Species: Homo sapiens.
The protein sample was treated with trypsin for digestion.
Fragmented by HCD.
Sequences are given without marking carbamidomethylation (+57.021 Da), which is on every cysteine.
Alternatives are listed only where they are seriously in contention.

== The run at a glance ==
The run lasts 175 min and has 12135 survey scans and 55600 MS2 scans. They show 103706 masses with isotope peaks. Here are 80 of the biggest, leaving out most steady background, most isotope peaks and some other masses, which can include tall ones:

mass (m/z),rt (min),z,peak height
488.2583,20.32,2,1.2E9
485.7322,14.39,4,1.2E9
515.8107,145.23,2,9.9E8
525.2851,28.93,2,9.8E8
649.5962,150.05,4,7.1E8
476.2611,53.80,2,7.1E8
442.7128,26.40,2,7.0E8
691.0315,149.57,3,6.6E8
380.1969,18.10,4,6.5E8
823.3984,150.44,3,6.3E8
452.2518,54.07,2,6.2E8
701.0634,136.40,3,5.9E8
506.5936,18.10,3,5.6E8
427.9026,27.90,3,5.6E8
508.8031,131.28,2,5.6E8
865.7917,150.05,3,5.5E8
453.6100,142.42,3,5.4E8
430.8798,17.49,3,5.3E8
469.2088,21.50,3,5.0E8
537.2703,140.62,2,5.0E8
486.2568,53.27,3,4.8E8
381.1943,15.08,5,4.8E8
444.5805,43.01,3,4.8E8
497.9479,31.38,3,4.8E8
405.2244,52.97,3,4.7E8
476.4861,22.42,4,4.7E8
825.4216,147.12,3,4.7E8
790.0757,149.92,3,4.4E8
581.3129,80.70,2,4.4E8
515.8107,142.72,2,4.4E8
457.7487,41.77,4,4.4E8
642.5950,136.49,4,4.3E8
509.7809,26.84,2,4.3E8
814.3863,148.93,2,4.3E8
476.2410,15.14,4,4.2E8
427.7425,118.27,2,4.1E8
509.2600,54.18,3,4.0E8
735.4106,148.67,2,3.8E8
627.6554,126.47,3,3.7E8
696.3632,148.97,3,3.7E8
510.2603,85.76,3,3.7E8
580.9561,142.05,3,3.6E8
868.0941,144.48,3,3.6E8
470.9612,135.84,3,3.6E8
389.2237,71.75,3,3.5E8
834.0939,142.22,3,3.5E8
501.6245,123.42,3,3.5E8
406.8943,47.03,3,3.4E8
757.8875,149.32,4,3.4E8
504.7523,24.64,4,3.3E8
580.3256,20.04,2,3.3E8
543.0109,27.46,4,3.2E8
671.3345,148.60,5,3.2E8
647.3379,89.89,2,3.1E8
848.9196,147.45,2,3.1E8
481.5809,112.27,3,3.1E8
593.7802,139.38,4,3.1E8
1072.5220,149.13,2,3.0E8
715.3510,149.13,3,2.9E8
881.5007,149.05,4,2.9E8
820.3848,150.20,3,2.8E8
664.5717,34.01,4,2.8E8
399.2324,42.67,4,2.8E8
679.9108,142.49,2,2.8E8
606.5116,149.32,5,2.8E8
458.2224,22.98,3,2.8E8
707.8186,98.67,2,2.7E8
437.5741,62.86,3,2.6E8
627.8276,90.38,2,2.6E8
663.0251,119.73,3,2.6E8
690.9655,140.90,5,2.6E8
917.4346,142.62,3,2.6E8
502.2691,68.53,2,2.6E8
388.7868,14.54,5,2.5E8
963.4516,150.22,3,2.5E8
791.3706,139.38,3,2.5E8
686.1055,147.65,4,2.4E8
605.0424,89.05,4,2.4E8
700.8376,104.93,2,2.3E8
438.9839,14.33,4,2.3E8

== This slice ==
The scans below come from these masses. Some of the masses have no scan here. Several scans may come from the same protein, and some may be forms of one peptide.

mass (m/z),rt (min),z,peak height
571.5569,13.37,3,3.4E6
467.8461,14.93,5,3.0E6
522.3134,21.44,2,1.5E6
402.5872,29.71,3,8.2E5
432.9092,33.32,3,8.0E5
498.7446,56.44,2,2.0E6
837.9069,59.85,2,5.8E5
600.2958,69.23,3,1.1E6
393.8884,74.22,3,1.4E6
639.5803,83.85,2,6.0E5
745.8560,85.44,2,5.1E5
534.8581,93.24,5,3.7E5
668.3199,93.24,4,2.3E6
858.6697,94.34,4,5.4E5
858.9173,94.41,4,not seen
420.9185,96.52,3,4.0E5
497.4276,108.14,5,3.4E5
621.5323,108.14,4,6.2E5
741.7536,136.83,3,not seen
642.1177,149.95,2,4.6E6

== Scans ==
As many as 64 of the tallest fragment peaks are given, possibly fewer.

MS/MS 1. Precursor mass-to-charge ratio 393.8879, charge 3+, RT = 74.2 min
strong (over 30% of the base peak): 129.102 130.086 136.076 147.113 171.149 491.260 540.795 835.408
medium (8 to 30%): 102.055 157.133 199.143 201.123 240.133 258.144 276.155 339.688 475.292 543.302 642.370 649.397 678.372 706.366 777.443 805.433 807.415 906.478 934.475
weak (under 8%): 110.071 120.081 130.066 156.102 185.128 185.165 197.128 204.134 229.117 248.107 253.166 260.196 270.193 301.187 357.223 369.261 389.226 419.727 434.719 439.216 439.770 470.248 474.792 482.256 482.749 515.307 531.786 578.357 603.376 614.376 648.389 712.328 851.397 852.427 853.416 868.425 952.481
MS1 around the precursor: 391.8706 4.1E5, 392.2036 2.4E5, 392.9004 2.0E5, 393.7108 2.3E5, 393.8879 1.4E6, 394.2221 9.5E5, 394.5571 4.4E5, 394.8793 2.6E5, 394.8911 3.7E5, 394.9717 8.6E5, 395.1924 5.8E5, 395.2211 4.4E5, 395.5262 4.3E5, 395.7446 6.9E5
Candidate: VVLRSWYEK
Conf.: 0.99
Protein: Protein FAM50A (FAM50A, Q14320) (or a close relative)
What each peak is:
y7(2+)	491.260
y8(2+)	540.795
a2	171.149
y1	147.113
y1-H2O	129.102
y1-NH3	130.086
immonium Y	136.076
y2-H2O	258.144
internal LRSW	543.302
immonium E	102.055
y2	276.155
b2	199.143
y3	439.216
y7-H2O(2+)	482.256
y5	712.328
y2-NH3(2+)	130.066
internal LRS	357.223
y6-NH3	851.397
y6(2+)	434.719
y7-NH3(2+)	482.749
internal LR	270.193
internal VLR	369.261
y6	868.425
y8-H2O(2+)	531.786

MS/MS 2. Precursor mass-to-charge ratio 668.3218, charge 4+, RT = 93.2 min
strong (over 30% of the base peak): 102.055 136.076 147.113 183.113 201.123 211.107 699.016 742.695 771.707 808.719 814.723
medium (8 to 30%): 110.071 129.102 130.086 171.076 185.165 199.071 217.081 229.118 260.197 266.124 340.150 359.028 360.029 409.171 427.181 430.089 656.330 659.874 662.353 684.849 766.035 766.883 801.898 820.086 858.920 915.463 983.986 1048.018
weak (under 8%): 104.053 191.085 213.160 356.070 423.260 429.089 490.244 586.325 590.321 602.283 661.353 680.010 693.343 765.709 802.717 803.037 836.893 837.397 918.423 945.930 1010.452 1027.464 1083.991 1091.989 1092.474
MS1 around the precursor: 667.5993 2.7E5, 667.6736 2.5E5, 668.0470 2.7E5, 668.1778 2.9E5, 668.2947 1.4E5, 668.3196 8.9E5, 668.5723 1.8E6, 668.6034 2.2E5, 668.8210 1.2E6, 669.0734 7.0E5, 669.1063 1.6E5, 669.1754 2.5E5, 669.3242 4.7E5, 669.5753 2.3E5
Candidate: EVESMGAHLNAYSTREHTAYYIK
Conf.: 0.99
Protein: Cytochrome b-c1 complex subunit 1, mitochondrial (UQCRC1, P31930)
What each peak is:
a2	201.123
immonium Y	136.076
y20(3+)	771.707
y18(3+)	699.016
a1	102.055
b2-H2O	211.107
y1	147.113
y21(3+)	814.723
y19(3+)	742.695
y1-H2O	129.102
y15(2+)	915.463
y14(2+)	858.920
y16(3+)	656.330
y1-NH3	130.086
immonium H	110.071
b2	229.118
y2	260.197
y16(2+)	983.986
internal ES-H2O	199.071
b4-H2O	427.181
b3-H2O	340.150
y11(2+)	684.849
internal GAH	266.124
y18(2+)	1048.018
internal ES	217.081
y13(2+)	801.898
immonium M	104.053
y17(3+)	680.010
y3	423.260
y4	586.325

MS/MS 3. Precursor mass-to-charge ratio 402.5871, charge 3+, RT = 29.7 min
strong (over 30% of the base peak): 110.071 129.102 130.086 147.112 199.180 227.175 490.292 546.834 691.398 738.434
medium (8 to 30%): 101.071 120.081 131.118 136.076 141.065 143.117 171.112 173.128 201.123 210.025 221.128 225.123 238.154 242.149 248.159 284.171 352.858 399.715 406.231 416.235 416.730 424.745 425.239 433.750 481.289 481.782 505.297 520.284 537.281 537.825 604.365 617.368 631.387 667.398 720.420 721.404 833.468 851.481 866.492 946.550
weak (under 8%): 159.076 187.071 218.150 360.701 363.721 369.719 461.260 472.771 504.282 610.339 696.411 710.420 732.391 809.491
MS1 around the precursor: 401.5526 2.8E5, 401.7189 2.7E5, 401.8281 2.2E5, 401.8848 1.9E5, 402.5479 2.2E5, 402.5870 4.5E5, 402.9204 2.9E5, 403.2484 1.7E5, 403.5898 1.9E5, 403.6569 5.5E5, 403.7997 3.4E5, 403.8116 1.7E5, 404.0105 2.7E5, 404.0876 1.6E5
Candidate: ILLQAQRVHK
Conf.: 0.99
Protein: Protein FAM124A (FAM124A, Q86V42)
What each peak is:
y8(2+)	490.292
a2	199.180
y1-H2O	129.102
y9(2+)	546.834
immonium H	110.071
y6	738.434
y1	147.112
y1-NH3	130.086
b2	227.175
y7(2+)	433.750
y7	866.492
internal LQ	242.149
y7-NH3(2+)	425.239
immonium Q	101.071
y2	284.171
y5	667.398
y6-NH3	721.404
y8-NH3(2+)	481.782
y6(2+)	369.719

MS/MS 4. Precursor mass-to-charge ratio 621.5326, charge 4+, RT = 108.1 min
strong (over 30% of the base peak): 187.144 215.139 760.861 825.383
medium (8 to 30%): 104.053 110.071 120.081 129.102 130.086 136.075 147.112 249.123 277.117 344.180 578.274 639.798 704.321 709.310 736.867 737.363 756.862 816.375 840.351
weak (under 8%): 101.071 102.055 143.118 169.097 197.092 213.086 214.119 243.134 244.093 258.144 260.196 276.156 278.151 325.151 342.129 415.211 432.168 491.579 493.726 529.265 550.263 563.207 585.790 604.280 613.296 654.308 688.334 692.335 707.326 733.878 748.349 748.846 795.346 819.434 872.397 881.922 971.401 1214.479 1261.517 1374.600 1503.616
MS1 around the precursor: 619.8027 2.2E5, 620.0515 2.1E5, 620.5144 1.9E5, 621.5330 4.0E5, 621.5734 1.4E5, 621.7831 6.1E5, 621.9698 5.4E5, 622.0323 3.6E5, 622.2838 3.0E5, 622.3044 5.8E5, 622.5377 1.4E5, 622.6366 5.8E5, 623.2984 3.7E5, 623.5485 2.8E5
Candidate: VNEAQYRSHLANEMMMYHMK
Conf.: 0.99
Protein: cGMP-dependent 3',5'-cyclic phosphodiesterase (PDE2A, O00408)
What each peak is:
y1-H2O	129.102
immonium H	110.071
y1	147.112
y6	840.351
immonium Y	136.075
immonium M	104.053
b13(2+)	756.862
y4	578.274
y5	709.310
y1-NH3	130.086
immonium E	102.055
y3	415.211
b2	214.119
immonium Q	101.071
internal MYH	432.168
y7	971.401
y2	278.151
y9	1214.479
b13-NH3(2+) iso1	748.846
y19(3+)	795.346
internal MMYH	563.207
b3-H2O	325.151
b13-NH3(2+)	748.349
b12(2+)	692.335
b2-NH3	197.092

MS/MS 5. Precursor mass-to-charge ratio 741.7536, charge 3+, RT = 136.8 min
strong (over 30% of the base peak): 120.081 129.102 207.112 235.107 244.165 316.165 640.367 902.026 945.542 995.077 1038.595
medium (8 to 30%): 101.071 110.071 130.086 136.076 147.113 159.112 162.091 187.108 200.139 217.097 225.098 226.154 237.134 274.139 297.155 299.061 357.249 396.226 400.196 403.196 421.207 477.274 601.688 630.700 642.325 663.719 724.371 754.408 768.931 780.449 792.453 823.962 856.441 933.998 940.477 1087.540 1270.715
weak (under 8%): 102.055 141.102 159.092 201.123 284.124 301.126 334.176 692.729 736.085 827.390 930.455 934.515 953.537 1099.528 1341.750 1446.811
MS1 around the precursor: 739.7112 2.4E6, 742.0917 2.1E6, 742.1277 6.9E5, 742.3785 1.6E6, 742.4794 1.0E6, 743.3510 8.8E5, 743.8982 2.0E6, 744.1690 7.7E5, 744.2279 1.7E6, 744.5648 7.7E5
Candidate: FSVSPVVRVAVEAKNPADLPK
Conf.: 0.99
Protein: Elongation factor 2 (EEF2, P13639)
What each peak is:
y17(2+)	902.026
immonium F	120.081
y18(2+)	945.542
y2	244.165
b2	235.107
y19(2+)	995.077
y1-H2O	129.102
a2	207.112
y20(2+)	1038.595
y6	640.367
b3-H2O	316.165
y3	357.249
y7	754.408
y1	147.113
b2-H2O	217.097
internal SV	187.108
b4	421.207
y18(3+)	630.700
y2-H2O	226.154
internal AK	200.139
b12	1270.715
b15(2+)	792.453
internal SVS	274.139
y19(3+)	663.719
internal SV-CO	159.112
b4-H2O	403.196
b18(2+)	933.998
y1-NH3	130.086
y9(2+)	477.274
y20(3+)	692.729
y9	953.537
parent-NH3(3+)	736.085
immonium E	102.055
b3	334.176
b13	1341.750
internal PAD	284.124

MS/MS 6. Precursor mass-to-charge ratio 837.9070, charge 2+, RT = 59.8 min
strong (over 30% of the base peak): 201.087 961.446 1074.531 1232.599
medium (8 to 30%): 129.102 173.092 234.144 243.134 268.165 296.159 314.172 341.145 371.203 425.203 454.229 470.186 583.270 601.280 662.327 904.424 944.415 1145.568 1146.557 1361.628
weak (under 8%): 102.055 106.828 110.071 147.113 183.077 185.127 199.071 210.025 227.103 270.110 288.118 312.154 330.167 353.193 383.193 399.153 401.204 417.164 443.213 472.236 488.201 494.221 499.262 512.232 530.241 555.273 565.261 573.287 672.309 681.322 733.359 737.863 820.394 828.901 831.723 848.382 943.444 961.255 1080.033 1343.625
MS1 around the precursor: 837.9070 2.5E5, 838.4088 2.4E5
Candidate: EAIESAIGGNAYQHSK
Conf.: 0.99
Protein: Dynein light chain Tctex-type 1 (DYNLT1, P63172)
What each peak is:
y9	961.446
y10	1074.531
b2	201.087
y12	1232.599
b6	601.280
b3	314.172
y11	1145.568
y8	904.424
y3	371.203
b6-H2O	583.270
y1-H2O	129.102
b3-H2O	296.159
internal IE	243.134
y2	234.144
b4-H2O	425.203
a2	173.092
y9-NH3	944.415
y5	662.327
b4	443.213
parent-H2O(2+)	828.901
y4	499.262
b2-H2O	183.077
internal ESA	288.118
y13-H2O	1343.625
a1	102.055
y6	733.359
y11(2+)	573.287
internal AIES	401.204
internal IES	330.167
y13(2+)	681.322
b5-H2O	512.232
internal AI	185.127
internal ESA-H2O	270.110
y3-H2O	353.193
y14(2+)	737.863
b5	530.241
internal IES-H2O	312.154
y1	147.113
immonium H	110.071
y9-H2O	943.444

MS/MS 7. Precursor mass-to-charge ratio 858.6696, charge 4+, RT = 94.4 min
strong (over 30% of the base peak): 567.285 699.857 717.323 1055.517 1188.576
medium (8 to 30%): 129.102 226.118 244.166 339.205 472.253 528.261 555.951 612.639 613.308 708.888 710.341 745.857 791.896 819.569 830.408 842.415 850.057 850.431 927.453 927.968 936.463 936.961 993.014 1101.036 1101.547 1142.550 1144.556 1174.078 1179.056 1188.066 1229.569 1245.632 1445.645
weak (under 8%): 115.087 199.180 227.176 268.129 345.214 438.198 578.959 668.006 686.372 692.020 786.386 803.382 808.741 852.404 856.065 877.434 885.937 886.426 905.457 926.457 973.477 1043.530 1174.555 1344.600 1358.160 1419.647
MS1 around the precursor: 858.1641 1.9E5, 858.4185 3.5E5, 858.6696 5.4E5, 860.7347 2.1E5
Candidate: RSSSSSATARAAPPAPSTSTLTDSSPQLPCDTPK selected as M+2
Conf.: 0.90
Protein: Protein FAM124A (FAM124A, Q86V42)
What each peak is:
b15(2+)	699.857
y6	717.323
y9	1055.517
b12(2+)	567.285
b25(2+) iso1	1188.576
b20(2+) iso1	936.961
y9(2+)	528.261
b20-H2O(2+)	927.453
b23(2+) iso1	1101.547
internal PQ	226.118
b21(2+)	993.014
b25(2+)	1188.066
b17(2+)	791.896
b20(2+)	936.463
b18(2+)	842.415
y2	244.166
y13	1445.645
y7	830.408
b23(2+)	1101.036
internal PQL	339.205
y10	1142.550
y11	1229.569
y1-H2O	129.102
b24(2+)	1144.556
b25-H2O(2+)	1179.056
y3	345.214
b22(2+)	1043.530
b19(2+)	885.937
b19-NH3(2+)	877.434
y12	1344.600
b10-H2O	973.477

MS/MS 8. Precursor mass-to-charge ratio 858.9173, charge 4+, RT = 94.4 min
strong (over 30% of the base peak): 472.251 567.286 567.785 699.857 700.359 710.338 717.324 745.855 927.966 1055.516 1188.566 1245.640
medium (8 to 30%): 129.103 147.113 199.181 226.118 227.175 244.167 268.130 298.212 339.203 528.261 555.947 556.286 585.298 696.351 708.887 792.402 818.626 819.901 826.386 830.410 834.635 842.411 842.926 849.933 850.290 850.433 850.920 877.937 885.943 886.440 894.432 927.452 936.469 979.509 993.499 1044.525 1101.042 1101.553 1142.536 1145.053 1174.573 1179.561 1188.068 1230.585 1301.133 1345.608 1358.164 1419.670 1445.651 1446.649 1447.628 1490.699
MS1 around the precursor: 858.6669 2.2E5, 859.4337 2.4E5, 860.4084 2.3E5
Candidate: RSSSSSATARAAPPAPSTSTLTDSSPQLPCDTPK selected as M+3
Conf.: 0.90
Protein: Protein FAM124A (FAM124A, Q86V42)
What each peak is:
b15(2+) iso1	700.359
b15(2+)	699.857
y6	717.324
y9	1055.516
b12(2+) iso1	567.785
b12(2+)	567.286
b25(2+) iso1	1188.566
b20-NH3(2+)	927.966
y9(2+)	528.261
b23(2+) iso1	1101.553
b25-NH3(2+)	1179.561
b20-H2O(2+)	927.452
b20(2+)	936.469
b25(2+)	1188.068
y1-H2O	129.103
b19(2+) iso1	886.440
y7	830.410
b23(2+)	1101.042
b18(2+)	842.411
y2	244.167
y10	1142.536
internal PQL	339.203
y13 iso1	1446.649
b19(2+)	885.943
y1	147.113
y13	1445.651
b11-H2O	1044.525

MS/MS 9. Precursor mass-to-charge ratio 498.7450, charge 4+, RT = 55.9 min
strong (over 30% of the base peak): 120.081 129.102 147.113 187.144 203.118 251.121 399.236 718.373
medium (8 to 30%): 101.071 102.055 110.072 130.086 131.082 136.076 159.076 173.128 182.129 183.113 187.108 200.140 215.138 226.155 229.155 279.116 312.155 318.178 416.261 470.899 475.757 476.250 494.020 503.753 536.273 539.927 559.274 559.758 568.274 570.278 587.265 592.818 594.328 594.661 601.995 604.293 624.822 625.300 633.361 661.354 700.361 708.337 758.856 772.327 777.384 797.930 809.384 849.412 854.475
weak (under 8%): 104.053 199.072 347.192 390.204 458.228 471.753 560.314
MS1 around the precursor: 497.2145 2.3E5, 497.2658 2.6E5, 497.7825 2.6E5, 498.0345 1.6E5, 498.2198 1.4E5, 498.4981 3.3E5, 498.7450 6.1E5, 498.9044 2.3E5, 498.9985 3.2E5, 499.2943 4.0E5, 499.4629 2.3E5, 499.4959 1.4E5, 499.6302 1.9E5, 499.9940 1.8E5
Candidate: TGTITTFEHAHNM(ox)RVMK selected as M+2
Conf.: 0.45
Other possibilities: TGTITTFEHAHNMRVM(ox)K selected as M+2 - 0.30; other - 0.25
The doubt is over which residue is modified.
Protein: Elongation factor 2 (EEF2, P13639), if the peptide is right
What each peak is for the leading candidate:
immonium F	120.081
y1-H2O	129.102
y1	147.113
y1-NH3	130.086
b2	159.076
y13(2+)	809.384
a2	131.082
y11(2+)	708.337
immonium H	110.072
immonium E	102.055
y13-CH4SO(2+)	777.384
y12(2+)	758.856
y13(3+)	539.927
y9(2+)	570.278
immonium M	104.053

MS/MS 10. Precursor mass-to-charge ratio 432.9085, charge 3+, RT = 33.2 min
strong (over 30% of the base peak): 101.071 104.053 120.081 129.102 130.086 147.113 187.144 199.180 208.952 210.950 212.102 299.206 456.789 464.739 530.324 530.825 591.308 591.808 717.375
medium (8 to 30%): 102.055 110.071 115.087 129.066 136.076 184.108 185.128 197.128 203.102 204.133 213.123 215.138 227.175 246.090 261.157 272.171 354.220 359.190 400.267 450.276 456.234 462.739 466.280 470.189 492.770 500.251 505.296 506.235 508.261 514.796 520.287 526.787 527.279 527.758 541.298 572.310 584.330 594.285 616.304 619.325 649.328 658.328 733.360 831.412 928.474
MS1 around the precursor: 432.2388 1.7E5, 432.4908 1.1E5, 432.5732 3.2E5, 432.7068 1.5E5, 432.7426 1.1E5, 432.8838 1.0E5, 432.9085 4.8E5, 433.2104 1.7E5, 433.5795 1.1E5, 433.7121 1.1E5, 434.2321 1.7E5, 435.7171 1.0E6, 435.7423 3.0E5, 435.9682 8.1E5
Candidate: ILAAPNPDEKTK
Conf.: 0.99
Protein: Syntaxin-1B (STX1B, P61266)
What each peak is:
y6	717.375
y1-H2O	129.102
y8(2+)	464.739
a2	199.180
y1	147.113
y1-NH3	130.086
y8	928.474
immonium E	102.055
b2	227.175
y9(2+)	500.251
y7	831.412
y6(2+)	359.190
y4	505.296

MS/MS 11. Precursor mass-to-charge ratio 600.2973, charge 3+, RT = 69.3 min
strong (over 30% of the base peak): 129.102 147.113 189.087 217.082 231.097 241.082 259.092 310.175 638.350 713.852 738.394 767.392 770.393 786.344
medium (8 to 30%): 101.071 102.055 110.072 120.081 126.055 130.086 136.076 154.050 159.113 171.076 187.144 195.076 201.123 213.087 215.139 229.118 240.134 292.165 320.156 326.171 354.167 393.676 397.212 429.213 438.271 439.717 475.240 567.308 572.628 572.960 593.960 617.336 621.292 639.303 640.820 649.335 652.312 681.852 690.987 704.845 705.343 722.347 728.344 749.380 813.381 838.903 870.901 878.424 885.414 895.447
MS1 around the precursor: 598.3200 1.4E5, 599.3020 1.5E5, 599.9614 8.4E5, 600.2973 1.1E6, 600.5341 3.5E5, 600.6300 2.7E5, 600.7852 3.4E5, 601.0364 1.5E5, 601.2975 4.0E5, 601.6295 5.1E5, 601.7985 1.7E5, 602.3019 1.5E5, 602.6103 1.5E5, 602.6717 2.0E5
Candidate: EEIERM(ox)VQEAEKYK selected as M+1
Conf.: 0.99
Protein: Heat shock 70 kDa protein 1A (HSPA1A, P0DMV8)
What each peak is:
y1-H2O	129.102
y6	767.392
y12(2+)	770.393
a2	231.097
y5	638.350
b2-H2O	241.082
b2	259.092
y12-CH4SO(2+)	738.394
y11(2+)	713.852
y2	310.175
b6-H2O	786.344
y1	147.113
a1	102.055
b5-H2O	639.303
b7-H2O	885.414
y7-NH3	878.424
parent-H2O(3+)	593.960
y7	895.447
y1-NH3	130.086
b3-H2O	354.167
immonium Y	136.076
immonium Q	101.071
y10(2+)	649.335
b6-H2O(2+)	393.676
y4	567.308
y11-CH4SO(2+)	681.852
y3	438.271
y11-NH3(2+)	705.343
y7-NH3(2+)	439.717
y6-H2O	749.380
y10-NH3(2+)	640.820
b5-H2O(2+)	320.156
y11-H2O(2+)	704.845
y2-H2O	292.165

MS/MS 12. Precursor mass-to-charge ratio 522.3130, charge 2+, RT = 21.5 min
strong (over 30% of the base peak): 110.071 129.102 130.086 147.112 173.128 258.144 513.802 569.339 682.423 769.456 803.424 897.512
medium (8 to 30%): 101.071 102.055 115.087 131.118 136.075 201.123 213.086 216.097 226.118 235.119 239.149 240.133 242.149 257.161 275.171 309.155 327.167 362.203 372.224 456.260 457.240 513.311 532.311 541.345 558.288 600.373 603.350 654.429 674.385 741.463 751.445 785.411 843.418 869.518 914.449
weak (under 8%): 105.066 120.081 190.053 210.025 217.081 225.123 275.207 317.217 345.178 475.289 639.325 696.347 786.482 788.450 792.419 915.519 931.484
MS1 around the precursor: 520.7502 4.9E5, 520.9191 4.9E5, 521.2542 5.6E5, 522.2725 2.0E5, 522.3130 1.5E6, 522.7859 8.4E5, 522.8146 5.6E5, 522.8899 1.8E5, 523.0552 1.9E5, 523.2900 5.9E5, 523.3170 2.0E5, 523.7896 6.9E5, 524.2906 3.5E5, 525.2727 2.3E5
Candidate: VREAIISQK
Conf.: 0.99
Protein: cGMP-dependent 3',5'-cyclic phosphodiesterase (PDE2A, O00408)
What each peak is:
y1-H2O	129.102
y1	147.112
b6	682.423
b5	569.339
y1-NH3	130.086
b7	769.456
b8	897.512
y2-NH3	258.144
parent-NH3(2+)	513.802
y3	362.203
a6	654.429
immonium Q	101.071
b7-H2O	751.445
a8	869.518
immonium E	102.055
y2-H2O	257.161
y2	275.171
b2-NH3	239.149
parent-H2O(2+)	513.311
a5	541.345
b4	456.260
a7	741.463
y3-NH3	345.178
y4	475.289
y7	788.450

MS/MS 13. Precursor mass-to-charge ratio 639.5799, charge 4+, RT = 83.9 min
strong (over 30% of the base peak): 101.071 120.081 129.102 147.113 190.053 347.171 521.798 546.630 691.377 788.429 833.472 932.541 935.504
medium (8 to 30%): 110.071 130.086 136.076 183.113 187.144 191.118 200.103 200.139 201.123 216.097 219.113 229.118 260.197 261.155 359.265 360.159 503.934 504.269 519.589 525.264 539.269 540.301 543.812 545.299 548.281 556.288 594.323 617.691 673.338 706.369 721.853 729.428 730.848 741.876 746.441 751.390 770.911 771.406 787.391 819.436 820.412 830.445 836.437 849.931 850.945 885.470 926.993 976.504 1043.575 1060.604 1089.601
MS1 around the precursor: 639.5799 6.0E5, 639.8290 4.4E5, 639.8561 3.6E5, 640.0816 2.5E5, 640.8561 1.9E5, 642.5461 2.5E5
Candidate: IN(deam)SQNQPTGIHREPPPPPFSVNK
Conf.: 0.98
Protein: Inositol polyphosphate 5-phosphatase OCRL (OCRL, Q01968)
What each peak is:
y1-H2O	129.102
y7	788.429
immonium Q	101.071
y6	691.377
y1	147.113
y17(2+)	935.504
immonium F	120.081
b2	229.118
immonium H	110.071
y2	261.155
a2	201.123
y7-NH3	771.406
y8	885.470
y10(2+)	540.301
b14(2+)	787.391
b14(3+)	525.264
y1-NH3	130.086
y17-NH3(2+)	926.993
y5	594.323
y13(2+)	751.390
y15(2+)	836.437

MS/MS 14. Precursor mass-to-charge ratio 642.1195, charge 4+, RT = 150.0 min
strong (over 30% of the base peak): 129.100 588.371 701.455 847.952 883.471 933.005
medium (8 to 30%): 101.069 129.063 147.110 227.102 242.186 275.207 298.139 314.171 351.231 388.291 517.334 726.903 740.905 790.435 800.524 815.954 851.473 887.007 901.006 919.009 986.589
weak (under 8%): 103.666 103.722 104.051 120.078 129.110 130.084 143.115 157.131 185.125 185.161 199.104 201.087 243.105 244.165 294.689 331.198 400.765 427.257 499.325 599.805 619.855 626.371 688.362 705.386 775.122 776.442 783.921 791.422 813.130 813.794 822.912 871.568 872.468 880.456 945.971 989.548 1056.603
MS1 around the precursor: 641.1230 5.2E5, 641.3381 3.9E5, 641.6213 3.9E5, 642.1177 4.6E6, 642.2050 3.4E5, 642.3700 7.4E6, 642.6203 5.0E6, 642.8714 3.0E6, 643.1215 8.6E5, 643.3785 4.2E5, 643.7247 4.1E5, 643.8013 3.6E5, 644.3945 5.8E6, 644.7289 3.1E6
Candidate: no confident match

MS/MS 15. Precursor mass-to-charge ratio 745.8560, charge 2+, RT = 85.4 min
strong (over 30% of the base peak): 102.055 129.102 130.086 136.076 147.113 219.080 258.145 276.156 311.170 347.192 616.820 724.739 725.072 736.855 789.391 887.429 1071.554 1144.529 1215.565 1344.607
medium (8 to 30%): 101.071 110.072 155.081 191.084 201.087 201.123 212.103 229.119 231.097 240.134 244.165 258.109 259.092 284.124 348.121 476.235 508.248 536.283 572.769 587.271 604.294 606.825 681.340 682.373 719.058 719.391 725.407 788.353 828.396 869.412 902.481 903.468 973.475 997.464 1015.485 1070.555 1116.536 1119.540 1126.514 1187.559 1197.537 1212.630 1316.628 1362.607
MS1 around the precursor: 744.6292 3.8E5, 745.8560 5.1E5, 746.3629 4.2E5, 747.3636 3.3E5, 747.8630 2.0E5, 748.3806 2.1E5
Candidate: EEIERMVQEAEK
Conf.: 0.90
Protein: Heat shock 70 kDa protein 1A (HSPA1A, P0DMV8)
What each peak is:
y1	147.113
parent-H2O(2+)	736.855
b11	1344.607
y1-H2O	129.102
b9	1144.529
y1-NH3	130.086
b10	1215.565
y3	347.192
y2-H2O	258.145
y2	276.156
a1	102.055
y10(2+)	616.820
b7	887.429
b8	1015.485
b9(2+)	572.769
b2	259.092
y4	476.235
b7-H2O	869.412
a9	1116.536
y11(2+)	681.340
y5-NH3	587.271
b6	788.353
y5	604.294
immonium Q	101.071
y9	1119.540
y8-NH3	973.475
b8(2+)	508.248
b9-H2O	1126.514
a2	231.097
internal EA	201.087
internal QE	258.109

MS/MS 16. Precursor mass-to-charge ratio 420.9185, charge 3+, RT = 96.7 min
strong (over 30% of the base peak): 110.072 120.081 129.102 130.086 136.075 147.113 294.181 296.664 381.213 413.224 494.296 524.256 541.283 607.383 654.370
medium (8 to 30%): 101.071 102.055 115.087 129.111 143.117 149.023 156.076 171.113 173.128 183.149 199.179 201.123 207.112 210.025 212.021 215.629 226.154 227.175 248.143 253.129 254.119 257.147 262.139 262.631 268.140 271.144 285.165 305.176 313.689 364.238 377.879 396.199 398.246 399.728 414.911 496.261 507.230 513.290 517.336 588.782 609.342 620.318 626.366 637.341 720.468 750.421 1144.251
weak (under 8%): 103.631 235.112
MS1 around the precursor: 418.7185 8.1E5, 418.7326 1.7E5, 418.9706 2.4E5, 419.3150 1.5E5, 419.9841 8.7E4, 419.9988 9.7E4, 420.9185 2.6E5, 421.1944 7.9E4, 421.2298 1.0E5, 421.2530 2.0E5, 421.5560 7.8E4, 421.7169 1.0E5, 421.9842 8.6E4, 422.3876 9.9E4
Candidate: QRQQILLSFK
Conf.: 0.99
Protein: Annexin A11 (ANXA11, P50995)
What each peak is:
y1-H2O	129.102
immonium F	120.081
y5	607.383
b4	541.283
y1	147.113
y4	494.296
y3	381.213
y1-NH3	130.086
y2	294.181
b3	413.224
b5	654.370
b4-NH3	524.256
b5-NH3	637.341
internal IL-CO	199.179
a1	101.071
b3(2+)	207.112
internal LS-CO	173.128
b4-NH3(2+)	262.631
a4	513.290
internal LS	201.123
b2	285.165
y6	720.468
b4(2+)	271.144
b2-NH3	268.140
b3-NH3	396.199
internal IL	227.175
b4-H2O(2+)	262.139
parent-H2O(3+)	414.911
b6-NH3	750.421

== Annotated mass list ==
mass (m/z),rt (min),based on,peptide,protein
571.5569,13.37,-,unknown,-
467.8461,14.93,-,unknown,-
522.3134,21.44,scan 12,VREAIISQK,PDE2A
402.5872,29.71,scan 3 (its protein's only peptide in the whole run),ILLQAQRVHK,FAM124A (rests on one peptide)
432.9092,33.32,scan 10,ILAAPNPDEKTK,STX1B
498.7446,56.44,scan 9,TGTITTFEHAHNM(ox)RVMK selected as M+2 (only a guess),"EEF2, if the peptide is right"
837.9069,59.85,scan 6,EAIESAIGGNAYQHSK,DYNLT1
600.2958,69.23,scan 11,EEIERM(ox)VQEAEKYK selected as M+1,HSPA1A
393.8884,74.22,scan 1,VVLRSWYEK,FAM50A (or a close relative)
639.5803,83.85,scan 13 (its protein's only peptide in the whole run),IN(deam)SQNQPTGIHREPPPPPFSVNK,OCRL (rests on one peptide)
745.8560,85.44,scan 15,EEIERMVQEAEK,HSPA1A
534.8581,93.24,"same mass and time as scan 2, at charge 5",EVESMGAHLNAYSTREHTAYYIK,UQCRC1
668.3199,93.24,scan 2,EVESMGAHLNAYSTREHTAYYIK,UQCRC1
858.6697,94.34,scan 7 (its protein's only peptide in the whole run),RSSSSSATARAAPPAPSTSTLTDSSPQLPCDTPK selected as M+2,FAM124A (rests on one peptide)
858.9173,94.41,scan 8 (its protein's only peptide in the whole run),RSSSSSATARAAPPAPSTSTLTDSSPQLPCDTPK selected as M+3,FAM124A (rests on one peptide)
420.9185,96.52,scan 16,QRQQILLSFK,ANXA11
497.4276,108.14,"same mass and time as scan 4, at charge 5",VNEAQYRSHLANEMMMYHMK,PDE2A
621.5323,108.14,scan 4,VNEAQYRSHLANEMMMYHMK,PDE2A
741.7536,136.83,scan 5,FSVSPVVRVAVEAKNPADLPK,EEF2
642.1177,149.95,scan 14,unknown,-

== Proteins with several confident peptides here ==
- Scans 3, 7 and 8: 2 peptides of Protein FAM124A (FAM124A, Q86V42). These scans cover residues 275-284 and 486-519 of its 546 residues.
- Scans 4 and 12: 2 peptides of cGMP-dependent 3',5'-cyclic phosphodiesterase (PDE2A, O00408). These scans cover residues 107-115 and 557-576 of its 941 residues.
- Scans 11 and 15: 2 peptides of Heat shock 70 kDa protein 1A (HSPA1A, P0DMV8). These scans cover residues 513-526 of its 641 residues.